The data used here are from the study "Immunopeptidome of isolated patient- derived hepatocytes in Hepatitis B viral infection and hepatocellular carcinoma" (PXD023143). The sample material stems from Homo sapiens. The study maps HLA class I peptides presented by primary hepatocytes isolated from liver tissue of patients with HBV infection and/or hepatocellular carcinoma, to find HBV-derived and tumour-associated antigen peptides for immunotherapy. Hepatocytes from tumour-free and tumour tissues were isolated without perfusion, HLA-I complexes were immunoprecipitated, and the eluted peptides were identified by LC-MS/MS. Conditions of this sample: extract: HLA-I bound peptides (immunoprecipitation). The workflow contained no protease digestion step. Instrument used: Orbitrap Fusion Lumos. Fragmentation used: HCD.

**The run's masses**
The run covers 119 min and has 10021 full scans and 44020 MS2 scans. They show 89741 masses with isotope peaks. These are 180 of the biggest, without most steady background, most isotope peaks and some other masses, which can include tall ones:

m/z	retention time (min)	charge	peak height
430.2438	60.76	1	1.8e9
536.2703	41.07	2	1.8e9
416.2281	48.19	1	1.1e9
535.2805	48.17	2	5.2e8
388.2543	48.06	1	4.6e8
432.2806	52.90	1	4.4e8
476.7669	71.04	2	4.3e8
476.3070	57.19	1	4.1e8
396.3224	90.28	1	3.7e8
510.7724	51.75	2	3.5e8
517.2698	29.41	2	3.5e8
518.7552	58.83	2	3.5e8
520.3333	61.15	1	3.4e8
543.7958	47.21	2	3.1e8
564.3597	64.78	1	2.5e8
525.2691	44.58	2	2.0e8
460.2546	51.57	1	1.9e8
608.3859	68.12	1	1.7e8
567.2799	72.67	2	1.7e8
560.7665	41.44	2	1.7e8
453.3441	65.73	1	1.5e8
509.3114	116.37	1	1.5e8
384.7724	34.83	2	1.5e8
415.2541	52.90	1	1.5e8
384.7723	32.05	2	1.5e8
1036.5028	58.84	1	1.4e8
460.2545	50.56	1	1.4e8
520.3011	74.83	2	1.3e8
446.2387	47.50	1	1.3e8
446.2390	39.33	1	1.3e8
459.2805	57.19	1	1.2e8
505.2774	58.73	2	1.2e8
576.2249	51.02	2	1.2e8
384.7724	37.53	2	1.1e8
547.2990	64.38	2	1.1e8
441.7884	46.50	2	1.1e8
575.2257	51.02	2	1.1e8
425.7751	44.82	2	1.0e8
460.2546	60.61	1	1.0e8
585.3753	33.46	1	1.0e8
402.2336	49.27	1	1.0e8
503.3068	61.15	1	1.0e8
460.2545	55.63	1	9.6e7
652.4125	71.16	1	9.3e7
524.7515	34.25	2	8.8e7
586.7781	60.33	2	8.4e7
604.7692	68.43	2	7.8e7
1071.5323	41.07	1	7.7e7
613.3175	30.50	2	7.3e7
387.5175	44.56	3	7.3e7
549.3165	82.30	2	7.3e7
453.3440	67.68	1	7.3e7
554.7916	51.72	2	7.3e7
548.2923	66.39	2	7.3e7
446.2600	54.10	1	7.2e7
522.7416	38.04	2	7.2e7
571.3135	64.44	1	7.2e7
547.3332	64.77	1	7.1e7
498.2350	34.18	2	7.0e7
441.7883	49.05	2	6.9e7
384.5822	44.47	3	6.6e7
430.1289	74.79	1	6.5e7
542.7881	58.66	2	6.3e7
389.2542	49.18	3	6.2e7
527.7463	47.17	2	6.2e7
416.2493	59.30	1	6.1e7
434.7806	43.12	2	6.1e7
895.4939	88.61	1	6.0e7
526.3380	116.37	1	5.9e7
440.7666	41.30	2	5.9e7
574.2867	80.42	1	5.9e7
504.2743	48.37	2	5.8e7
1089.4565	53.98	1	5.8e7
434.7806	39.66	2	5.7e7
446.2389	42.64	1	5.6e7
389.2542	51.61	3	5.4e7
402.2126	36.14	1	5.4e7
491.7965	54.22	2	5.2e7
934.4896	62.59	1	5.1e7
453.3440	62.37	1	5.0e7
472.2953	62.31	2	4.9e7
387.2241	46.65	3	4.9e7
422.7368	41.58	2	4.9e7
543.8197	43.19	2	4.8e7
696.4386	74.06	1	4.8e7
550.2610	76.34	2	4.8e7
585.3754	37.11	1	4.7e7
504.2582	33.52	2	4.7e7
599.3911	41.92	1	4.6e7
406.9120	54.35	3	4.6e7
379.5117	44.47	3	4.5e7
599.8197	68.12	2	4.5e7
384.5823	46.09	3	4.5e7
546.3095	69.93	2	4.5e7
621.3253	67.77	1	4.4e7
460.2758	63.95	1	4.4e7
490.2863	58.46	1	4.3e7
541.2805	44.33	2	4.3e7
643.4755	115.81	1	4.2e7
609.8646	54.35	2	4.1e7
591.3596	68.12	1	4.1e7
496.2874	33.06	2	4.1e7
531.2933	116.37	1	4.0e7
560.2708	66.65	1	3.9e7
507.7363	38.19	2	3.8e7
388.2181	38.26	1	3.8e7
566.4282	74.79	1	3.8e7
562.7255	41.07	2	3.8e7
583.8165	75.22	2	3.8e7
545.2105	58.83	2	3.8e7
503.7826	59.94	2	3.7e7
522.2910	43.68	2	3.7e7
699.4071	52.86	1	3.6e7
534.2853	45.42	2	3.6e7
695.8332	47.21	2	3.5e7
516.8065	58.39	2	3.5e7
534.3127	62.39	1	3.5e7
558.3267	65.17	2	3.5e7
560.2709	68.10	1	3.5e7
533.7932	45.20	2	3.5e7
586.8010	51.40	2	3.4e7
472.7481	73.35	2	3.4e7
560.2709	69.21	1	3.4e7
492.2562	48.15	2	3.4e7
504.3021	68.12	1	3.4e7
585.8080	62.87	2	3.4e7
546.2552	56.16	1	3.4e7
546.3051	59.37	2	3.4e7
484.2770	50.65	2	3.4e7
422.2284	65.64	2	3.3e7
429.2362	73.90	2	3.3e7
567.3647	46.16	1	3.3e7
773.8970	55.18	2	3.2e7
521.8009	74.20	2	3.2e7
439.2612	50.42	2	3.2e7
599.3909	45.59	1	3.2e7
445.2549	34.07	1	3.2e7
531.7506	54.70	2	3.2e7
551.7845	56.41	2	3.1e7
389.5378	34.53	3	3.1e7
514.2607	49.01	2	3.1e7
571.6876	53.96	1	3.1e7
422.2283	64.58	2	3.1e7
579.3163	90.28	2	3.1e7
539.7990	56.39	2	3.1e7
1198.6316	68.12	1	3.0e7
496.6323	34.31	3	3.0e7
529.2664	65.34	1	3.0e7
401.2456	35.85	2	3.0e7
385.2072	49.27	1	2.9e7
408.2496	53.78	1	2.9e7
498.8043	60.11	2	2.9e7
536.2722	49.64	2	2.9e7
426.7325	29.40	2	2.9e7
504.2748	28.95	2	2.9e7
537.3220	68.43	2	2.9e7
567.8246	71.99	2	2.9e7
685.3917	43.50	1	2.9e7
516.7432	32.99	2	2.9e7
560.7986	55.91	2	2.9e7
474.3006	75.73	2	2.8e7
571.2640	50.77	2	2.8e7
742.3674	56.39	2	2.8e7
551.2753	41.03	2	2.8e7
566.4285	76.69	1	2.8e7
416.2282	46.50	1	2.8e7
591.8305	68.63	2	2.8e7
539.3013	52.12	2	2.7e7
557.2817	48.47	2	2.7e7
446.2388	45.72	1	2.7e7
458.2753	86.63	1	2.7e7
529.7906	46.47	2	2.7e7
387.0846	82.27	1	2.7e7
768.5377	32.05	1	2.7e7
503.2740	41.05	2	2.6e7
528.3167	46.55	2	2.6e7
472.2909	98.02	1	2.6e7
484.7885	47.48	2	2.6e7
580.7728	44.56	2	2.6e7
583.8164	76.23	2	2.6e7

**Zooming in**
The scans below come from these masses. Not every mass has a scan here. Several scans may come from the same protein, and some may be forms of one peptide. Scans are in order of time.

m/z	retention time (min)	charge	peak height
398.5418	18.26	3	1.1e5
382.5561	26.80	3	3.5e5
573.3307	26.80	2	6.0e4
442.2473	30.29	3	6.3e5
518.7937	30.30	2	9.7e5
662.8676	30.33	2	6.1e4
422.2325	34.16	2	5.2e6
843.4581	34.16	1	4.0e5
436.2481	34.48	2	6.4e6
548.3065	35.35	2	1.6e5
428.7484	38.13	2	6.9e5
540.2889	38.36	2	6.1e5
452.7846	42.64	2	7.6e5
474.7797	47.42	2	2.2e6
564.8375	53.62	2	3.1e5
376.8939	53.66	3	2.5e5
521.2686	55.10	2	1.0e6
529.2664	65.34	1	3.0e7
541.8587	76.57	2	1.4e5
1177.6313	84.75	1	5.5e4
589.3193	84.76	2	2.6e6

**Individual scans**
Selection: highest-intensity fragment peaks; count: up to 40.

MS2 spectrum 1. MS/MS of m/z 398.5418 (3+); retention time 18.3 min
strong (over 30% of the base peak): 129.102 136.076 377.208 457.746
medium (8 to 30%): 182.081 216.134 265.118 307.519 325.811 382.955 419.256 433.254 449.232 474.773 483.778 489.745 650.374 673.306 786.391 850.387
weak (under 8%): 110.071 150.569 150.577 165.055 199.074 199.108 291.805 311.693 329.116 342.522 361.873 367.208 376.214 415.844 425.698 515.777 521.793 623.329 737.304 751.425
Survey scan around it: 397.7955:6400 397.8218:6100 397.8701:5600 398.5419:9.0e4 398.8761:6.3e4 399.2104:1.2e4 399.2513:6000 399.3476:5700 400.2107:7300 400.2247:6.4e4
Matches:
#1 SKKIDRHM(ox)Y: 99%
Protein: Large ribosomal subunit protein eL19 (RPL19, P84098)
Ion assignments:
- y_1, 182.081
- y_2, 329.116
- y_5, 737.304
- y_6, 850.387
- y_6 2+, 425.698
- y_7 2+, 489.745
- b_2, 216.134
- b_7 2+, 433.254
- y_2-CH4SO, 265.118
- y_5-CH4SO, 673.306
- y_6-CH4SO, 786.391
- y_7-CH4SO 2+, 457.746
- b_2-NH3, 199.108
- precursor-CH4SO 3+, 377.208
- H immonium, 110.071
- Y immonium, 136.076

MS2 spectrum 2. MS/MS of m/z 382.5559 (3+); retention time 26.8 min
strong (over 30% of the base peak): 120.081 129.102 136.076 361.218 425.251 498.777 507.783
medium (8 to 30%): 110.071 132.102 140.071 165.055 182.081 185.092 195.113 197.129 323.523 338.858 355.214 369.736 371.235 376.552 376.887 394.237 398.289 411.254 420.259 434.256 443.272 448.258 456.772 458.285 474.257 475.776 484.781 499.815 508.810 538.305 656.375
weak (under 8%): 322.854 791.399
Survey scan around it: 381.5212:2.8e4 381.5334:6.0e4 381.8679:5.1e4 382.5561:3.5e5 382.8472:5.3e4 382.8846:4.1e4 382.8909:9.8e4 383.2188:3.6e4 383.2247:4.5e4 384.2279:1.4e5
Matches:
#1 ETKLRKEEL: 99%
Protein: DNA (cytosine-5)-methyltransferase 1 (DNMT1, P26358)
Ion assignments:
- y_1, 132.102
- y_6 2+, 394.237
- y_7 2+, 458.285
- y_8 2+, 508.810
- b_8 2+, 507.783
- y_5-H2O, 656.375
- b_6-H2O 2+, 369.736
- b_7-H2O 2+, 434.256
- b_8-H2O 2+, 498.777
- precursor-H2O 3+, 376.552
- int KLR, 398.289
- precursor-H2O 3+ iso1, 376.887

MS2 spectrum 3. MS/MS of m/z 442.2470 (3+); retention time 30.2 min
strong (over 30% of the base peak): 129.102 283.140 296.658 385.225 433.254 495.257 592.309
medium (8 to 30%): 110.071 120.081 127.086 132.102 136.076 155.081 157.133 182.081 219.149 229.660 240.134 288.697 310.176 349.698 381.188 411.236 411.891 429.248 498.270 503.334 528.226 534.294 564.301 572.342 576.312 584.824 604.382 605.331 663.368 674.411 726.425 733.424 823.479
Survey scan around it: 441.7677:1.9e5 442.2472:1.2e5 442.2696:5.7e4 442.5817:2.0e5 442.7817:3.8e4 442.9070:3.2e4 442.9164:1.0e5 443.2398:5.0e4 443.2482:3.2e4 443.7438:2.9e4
Matches:
#1 KKFVETPGQKY: 99%
Protein: Lupus La protein (SSB, P05455)
Ion assignments:
- y_1, 182.081
- y_2, 310.176
- y_4, 495.257
- y_5, 592.309
- y_5 2+, 296.658
- b_2 2+, 129.102
- b_4, 503.334
- b_6, 733.424
- int PG-CO, 127.086
- int PG, 155.081
- int PGQ, 283.140
- int PGQK, 411.236
- F immonium, 120.081
- Y immonium, 136.076

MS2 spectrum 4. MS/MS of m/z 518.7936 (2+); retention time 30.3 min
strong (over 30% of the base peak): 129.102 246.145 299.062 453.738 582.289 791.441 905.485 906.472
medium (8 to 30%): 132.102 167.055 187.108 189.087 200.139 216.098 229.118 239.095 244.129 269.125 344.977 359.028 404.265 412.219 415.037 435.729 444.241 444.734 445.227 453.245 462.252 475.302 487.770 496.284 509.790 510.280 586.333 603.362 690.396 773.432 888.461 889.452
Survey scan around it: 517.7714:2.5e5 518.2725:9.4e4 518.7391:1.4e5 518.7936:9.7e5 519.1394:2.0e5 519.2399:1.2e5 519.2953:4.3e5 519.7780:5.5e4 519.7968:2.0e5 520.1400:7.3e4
Matches:
#1 KKFAQSTNL: 99%
Protein: Transcriptional repressor protein YY1 (YY1, P25490)
Ion assignments:
- y_1, 132.102
- y_2, 246.145
- b_3, 404.265
- b_4, 475.302
- b_5, 603.362
- b_6, 690.396
- b_7, 791.441
- b_8, 905.485
- b_8 2+, 453.245
- y_2-NH3, 229.118
- b_5-NH3, 586.333
- b_7-H2O, 773.432
- b_8-NH3, 888.461
- b_8-H2O 2+, 444.241
- b_8-NH3 2+, 444.734
- precursor-H2O 2+, 509.790
- precursor-NH3 2+, 510.280

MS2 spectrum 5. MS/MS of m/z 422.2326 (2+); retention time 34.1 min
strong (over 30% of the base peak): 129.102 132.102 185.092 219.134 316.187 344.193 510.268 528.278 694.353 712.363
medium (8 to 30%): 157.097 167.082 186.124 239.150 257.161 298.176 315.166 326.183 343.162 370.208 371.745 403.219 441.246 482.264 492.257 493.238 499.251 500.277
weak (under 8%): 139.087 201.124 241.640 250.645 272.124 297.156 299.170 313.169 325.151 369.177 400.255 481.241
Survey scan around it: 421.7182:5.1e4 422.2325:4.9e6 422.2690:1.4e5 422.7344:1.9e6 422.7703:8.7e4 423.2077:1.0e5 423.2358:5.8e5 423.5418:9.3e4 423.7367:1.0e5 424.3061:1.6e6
Matches:
#1 GKASPSPSL: 99%
Protein: SH2 domain-containing protein 3C (SH2D3C, Q8N5H7)
Ion assignments:
- y_1, 132.102
- y_2, 219.134
- y_3, 316.187
- y_4, 403.219
- y_5, 500.277
- b_2, 186.124
- b_3, 257.161
- b_4, 344.193
- b_5, 441.246
- b_6, 528.278
- b_7 2+, 313.169
- b_8, 712.363
- y_2-H2O, 201.124
- y_3-H2O, 298.176
- y_5-H2O, 482.264
- b_3-H2O, 239.150
- b_4-H2O, 326.183
- b_6-H2O, 510.268
- b_8-H2O, 694.353
- int SP-CO, 157.097
- int SP-H2O, 167.082
- int SP, 185.092
- int SPS, 272.124
- int ASPS, 343.162
- int SPSP, 369.177

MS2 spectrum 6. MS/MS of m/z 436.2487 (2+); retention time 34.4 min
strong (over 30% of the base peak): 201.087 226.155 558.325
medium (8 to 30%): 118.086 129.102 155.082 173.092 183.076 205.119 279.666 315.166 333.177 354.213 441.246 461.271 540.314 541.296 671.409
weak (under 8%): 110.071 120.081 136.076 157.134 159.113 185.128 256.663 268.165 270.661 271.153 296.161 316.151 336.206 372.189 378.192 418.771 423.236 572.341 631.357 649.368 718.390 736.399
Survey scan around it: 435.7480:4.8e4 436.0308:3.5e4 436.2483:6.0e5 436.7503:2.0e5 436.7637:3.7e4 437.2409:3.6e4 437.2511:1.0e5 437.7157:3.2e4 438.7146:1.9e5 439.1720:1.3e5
Matches:
#1 EALPKQSV: 99%
Protein: Transcription factor BTF3 (BTF3, P20290)
Ion assignments:
- y_1, 118.086
- y_2, 205.119
- y_3, 333.177
- y_4, 461.271
- y_5, 558.325
- y_5 2+, 279.666
- y_6, 671.409
- y_6 2+, 336.206
- b_2, 201.087
- y_3-H2O, 315.166
- y_3-NH3, 316.151
- y_5-H2O, 540.314
- y_5-NH3, 541.296
- y_5-H2O 2+, 270.661
- y_5-NH3 2+, 271.153
- b_2-H2O, 183.076
- b_3-H2O, 296.161
- b_6-H2O, 649.368
- b_7-H2O, 736.399
- a_2, 173.092
- int AL-CO, 157.134
- int AL, 185.128
- int PK, 226.155
- int PKQ, 354.213
- int PKQS, 441.246

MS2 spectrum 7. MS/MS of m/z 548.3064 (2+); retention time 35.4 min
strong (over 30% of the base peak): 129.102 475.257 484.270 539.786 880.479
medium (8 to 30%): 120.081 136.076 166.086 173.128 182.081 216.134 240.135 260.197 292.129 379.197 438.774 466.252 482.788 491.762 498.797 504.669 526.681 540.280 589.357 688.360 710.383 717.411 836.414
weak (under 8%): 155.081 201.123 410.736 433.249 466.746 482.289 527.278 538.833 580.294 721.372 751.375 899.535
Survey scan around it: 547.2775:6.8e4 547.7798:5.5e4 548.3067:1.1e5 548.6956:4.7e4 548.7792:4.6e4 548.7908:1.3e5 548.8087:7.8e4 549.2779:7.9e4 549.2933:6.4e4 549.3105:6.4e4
Matches:
#1 SKYQTVEKL: 99%
Protein: Probable ATP-dependent RNA helicase DDX47 (DDX47, Q9H0S4)
Ion assignments:
- y_2, 260.197
- y_5, 589.357
- y_6, 717.411
- y_7, 880.479
- b_2, 216.134
- b_3, 379.197
- b_7, 836.414
- precursor-NH3 2+, 539.786
- Y immonium, 136.076

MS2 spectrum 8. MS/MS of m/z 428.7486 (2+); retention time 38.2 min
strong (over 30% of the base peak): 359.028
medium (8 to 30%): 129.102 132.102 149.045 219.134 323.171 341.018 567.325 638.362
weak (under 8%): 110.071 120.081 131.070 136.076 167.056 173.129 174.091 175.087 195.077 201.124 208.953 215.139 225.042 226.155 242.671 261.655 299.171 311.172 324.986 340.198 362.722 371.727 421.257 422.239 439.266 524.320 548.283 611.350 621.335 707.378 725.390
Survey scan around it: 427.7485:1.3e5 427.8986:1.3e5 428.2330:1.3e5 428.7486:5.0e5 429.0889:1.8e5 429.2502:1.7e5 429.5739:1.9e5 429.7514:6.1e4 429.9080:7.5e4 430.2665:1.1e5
Matches:
#1 NPKVQASL: 99%
Protein: Transcription factor BTF3 (BTF3, P20290) (or a close relative)
Ion assignments:
- y_1, 132.102
- y_2, 219.134
- y_7 2+, 371.727
- b_3, 340.198
- b_4, 439.266
- b_5, 567.325
- b_6, 638.362
- b_7, 725.390
- y_2-H2O, 201.124
- y_7-H2O 2+, 362.722
- b_2-NH3, 195.077
- b_3-NH3, 323.171
- b_4-H2O, 421.257
- b_4-NH3, 422.239
- b_6-NH3, 621.335
- b_6-NH3 2+, 311.172
- b_7-H2O, 707.378
- int VQA, 299.171
- int PKVQA, 524.320
- int PKVQAS, 611.350

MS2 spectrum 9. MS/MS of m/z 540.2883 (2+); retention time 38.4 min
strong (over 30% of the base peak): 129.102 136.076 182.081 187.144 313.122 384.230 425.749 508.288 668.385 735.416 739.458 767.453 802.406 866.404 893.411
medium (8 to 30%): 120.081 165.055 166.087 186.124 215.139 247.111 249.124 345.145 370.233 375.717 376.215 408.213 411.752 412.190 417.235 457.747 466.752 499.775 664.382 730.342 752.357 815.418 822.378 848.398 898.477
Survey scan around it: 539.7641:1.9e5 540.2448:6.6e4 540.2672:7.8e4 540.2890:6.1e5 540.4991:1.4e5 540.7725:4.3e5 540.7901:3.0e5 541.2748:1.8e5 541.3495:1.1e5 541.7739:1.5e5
Matches:
#1 RKSPAQVM(ox)F: 70%
#2 other: 30%
Protein: SLC2A4 regulator (SLC2A4RG, Q9NR83), if the peptide is right
Ion assignments:
- y_1, 166.087
- y_2, 313.122
- y_3, 412.190
- b_6, 668.385
- b_7, 767.453
- b_7 2+, 384.230
- b_8 2+, 457.747
- y_2-CH4SO, 249.124
- b_7-NH3 2+, 375.717
- a_7, 739.458
- precursor-CH4SO 2+, 508.288
- F immonium, 120.081

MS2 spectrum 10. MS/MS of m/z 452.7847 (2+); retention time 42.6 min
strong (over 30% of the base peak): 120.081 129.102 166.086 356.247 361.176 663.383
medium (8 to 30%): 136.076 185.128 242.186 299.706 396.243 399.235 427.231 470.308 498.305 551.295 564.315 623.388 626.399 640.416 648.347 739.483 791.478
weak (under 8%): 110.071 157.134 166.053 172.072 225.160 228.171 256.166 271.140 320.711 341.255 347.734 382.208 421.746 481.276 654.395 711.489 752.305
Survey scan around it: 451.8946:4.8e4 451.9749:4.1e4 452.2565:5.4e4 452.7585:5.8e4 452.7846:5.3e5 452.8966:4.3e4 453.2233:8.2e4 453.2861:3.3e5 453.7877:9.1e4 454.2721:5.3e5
Matches:
#1 LKVKGNVF: 99%
Protein: Large ribosomal subunit protein eL19 (RPL19, P84098)
Ion assignments:
- y_1, 166.086
- y_5, 564.315
- y_6, 663.383
- y_7, 791.478
- y_7 2+, 396.243
- b_2, 242.186
- b_3, 341.255
- b_6, 640.416
- b_6 2+, 320.711
- b_7, 739.483
- b_2-NH3, 225.160
- b_6-NH3, 623.388
- a_7, 711.489
- int GNV, 271.140
- int VKGN, 399.235
- F immonium, 120.081

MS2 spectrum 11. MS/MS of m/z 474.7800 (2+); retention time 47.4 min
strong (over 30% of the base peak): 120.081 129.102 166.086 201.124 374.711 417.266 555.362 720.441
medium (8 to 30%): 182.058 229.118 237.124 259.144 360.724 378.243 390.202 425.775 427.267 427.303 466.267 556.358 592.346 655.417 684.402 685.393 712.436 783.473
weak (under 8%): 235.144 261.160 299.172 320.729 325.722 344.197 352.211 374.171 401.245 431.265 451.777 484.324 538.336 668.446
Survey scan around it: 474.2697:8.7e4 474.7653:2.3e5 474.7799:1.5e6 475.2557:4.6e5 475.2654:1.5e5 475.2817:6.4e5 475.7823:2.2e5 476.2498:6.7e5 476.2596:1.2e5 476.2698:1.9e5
Matches:
#1 DIKKAVGAF: 99%
Protein: Parvalbumin alpha (PVALB, P20472)
Ion assignments:
- y_1, 166.086
- y_2, 237.124
- y_6, 592.346
- y_7, 720.441
- y_7 2+, 360.724
- y_8 2+, 417.266
- b_2, 229.118
- b_6, 655.417
- b_7, 712.436
- b_8, 783.473
- y_7-NH3 2+, 352.211
- b_5-H2O, 538.336
- a_2, 201.124
- precursor-NH3 2+, 466.267
- int AVGA, 299.172
- int KKAV, 427.303
- F immonium, 120.081

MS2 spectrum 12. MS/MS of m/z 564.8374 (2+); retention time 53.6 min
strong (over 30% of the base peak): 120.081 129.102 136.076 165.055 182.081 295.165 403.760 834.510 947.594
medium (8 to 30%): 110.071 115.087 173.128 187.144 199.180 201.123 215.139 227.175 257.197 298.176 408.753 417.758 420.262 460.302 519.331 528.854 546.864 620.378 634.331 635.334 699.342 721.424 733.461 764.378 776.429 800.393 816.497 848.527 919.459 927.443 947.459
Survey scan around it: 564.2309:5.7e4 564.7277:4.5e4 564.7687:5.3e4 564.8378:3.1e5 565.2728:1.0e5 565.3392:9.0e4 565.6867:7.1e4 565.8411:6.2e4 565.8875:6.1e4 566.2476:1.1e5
Matches:
#1 KKYVTTLLY: 99%
Protein: 5'-AMP-activated protein kinase subunit beta-1 (PRKAB1, Q9Y478) (or a close relative)
Ion assignments:
- y_1, 182.081
- y_2, 295.165
- b_2, 257.197
- b_3, 420.262
- b_4, 519.331
- b_5, 620.378
- b_6, 721.424
- b_7, 834.510
- b_7 2+, 417.758
- b_8, 947.594
- b_7-H2O, 816.497
- b_7-H2O 2+, 408.753
- int VT-CO, 173.128
- int TL-CO, 187.144
- int LL-CO, 199.180
- int VT, 201.123
- int TL, 215.139
- int LL, 227.175
- Y immonium, 136.076

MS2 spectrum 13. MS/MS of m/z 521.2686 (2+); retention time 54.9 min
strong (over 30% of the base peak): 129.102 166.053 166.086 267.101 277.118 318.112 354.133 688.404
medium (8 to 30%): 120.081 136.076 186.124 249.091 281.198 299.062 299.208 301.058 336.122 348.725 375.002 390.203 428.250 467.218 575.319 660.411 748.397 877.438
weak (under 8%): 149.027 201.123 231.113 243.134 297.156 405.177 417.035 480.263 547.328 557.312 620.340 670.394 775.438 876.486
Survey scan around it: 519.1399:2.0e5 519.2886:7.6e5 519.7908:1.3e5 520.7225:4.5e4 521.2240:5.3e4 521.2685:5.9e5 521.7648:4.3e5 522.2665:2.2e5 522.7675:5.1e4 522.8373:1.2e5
Matches:
#1 GKIEFISTM(ox): 99%
Protein: Gamma-glutamyl hydrolase (GGH, Q92820)
Ion assignments:
- y_1, 166.053
- y_2, 267.101
- y_3, 354.133
- y_4, 467.218
- b_2, 186.124
- b_3, 299.208
- b_4, 428.250
- b_5, 575.319
- b_6, 688.404
- b_7, 775.438
- b_8, 876.486
- y_2-H2O, 249.091
- y_3-H2O, 336.122
- b_3-H2O, 281.198
- b_5-H2O, 557.312
- b_6-H2O, 670.394
- a_5, 547.328
- a_6, 660.411
- int IS, 201.123
- int IE, 243.134
- int EF, 277.118
- int IEF, 390.203
- F immonium, 120.081

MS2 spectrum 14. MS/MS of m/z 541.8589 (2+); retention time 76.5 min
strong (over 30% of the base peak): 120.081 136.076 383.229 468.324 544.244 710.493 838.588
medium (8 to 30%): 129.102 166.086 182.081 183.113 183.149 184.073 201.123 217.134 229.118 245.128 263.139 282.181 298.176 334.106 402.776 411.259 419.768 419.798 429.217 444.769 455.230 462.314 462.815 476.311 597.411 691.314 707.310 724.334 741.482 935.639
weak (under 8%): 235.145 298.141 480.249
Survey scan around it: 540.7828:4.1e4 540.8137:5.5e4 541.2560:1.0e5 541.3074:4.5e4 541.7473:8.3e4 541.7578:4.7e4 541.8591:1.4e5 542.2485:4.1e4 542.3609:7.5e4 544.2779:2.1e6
Matches:
#1 FPKLRVPIL: 99%
Protein: Lymphocyte cytosolic protein 2 (LCP2, Q13094)
Ion assignments:
- y_5, 597.411
- y_6, 710.493
- y_7, 838.588
- y_7 2+, 419.798
- y_8, 935.639
- y_8 2+, 468.324
- b_2, 245.128
- b_6, 741.482
- b_7 2+, 419.768
- b_8 2+, 476.311
- b_4-NH3 2+, 235.145
- b_7-NH3 2+, 411.259
- a_2, 217.134
- F immonium, 120.081

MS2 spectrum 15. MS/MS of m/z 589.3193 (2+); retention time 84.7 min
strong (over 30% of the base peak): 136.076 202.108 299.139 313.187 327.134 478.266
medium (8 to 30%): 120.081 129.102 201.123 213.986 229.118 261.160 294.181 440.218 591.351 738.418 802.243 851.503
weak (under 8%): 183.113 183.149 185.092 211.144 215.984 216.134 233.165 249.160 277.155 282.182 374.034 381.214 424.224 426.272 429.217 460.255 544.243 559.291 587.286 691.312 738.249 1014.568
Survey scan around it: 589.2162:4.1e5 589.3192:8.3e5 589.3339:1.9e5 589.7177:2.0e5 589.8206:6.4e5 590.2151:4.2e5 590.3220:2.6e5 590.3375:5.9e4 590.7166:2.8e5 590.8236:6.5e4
Matches:
#1 YYIFIPSKF: 99%
Protein: Probable ATP-dependent RNA helicase DDX47 (DDX47, Q9H0S4)
Ion assignments:
- y_2, 294.181
- y_3, 381.214
- y_4, 478.266
- y_5, 591.351
- y_6, 738.418
- y_7, 851.503
- y_8, 1014.568
- b_2, 327.134
- b_3, 440.218
- b_4, 587.286
- y_2-NH3, 277.155
- y_4-H2O, 460.255
- a_2, 299.139
- a_4, 559.291
- int IP-CO, 183.149
- int PS, 185.092
- int IP, 211.144
- int SK, 216.134
- int IF-CO, 233.165
- int IF, 261.160
- int PSK, 313.187
- int YIF, 424.224
- int IPSK, 426.272
- F immonium, 120.081
- Y immonium, 136.076

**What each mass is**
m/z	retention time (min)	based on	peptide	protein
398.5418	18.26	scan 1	SKKIDRHM(ox)Y	RPL19
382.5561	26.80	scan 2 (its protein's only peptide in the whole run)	ETKLRKEEL	DNMT1 (rests on one peptide)
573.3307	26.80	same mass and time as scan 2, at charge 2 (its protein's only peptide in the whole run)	ETKLRKEEL	DNMT1 (rests on one peptide)
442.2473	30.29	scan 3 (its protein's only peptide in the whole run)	KKFVETPGQKY	SSB (rests on one peptide)
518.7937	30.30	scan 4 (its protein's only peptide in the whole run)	KKFAQSTNL	YY1 (rests on one peptide)
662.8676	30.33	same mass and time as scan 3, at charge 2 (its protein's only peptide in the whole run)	KKFVETPGQKY	SSB (rests on one peptide)
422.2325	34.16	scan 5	GKASPSPSL	SH2D3C
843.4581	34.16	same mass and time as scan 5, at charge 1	GKASPSPSL	SH2D3C
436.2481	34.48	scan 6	EALPKQSV	BTF3
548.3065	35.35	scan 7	SKYQTVEKL	DDX47
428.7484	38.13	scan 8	NPKVQASL	BTF3 (or a close relative)
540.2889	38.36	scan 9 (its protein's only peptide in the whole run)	RKSPAQVM(ox)F (uncertain)	SLC2A4RG, if the peptide is right (rests on one peptide)
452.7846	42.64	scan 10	LKVKGNVF	RPL19
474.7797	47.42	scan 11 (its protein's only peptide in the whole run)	DIKKAVGAF	PVALB (rests on one peptide)
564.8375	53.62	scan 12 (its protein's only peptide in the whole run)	KKYVTTLLY	PRKAB1 (or a close relative) (rests on one peptide)
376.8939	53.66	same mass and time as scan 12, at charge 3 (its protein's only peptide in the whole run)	KKYVTTLLY	PRKAB1 (or a close relative) (rests on one peptide)
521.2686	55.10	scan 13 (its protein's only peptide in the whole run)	GKIEFISTM(ox)	GGH (rests on one peptide)
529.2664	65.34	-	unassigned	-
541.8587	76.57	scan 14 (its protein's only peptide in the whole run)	FPKLRVPIL	LCP2 (rests on one peptide)
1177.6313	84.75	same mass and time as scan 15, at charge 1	YYIFIPSKF	DDX47
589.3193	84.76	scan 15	YYIFIPSKF	DDX47

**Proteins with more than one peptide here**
- Scans 1 and 10: 2 peptides of Large ribosomal subunit protein eL19 (RPL19, P84098). These scans cover residues 112-120 and 125-132 of its 196 residues.
- Scans 6 and 8: 2 peptides of Transcription factor BTF3 (BTF3, P20290). These scans cover residues 120-127 and 167-174 of its 206 residues. 1 of the peptides could also come from a close relative.
- Scans 7 and 15: 2 peptides of Probable ATP-dependent RNA helicase DDX47 (DDX47, Q9H0S4). These scans cover residues 230-238 and 241-249 of its 455 residues.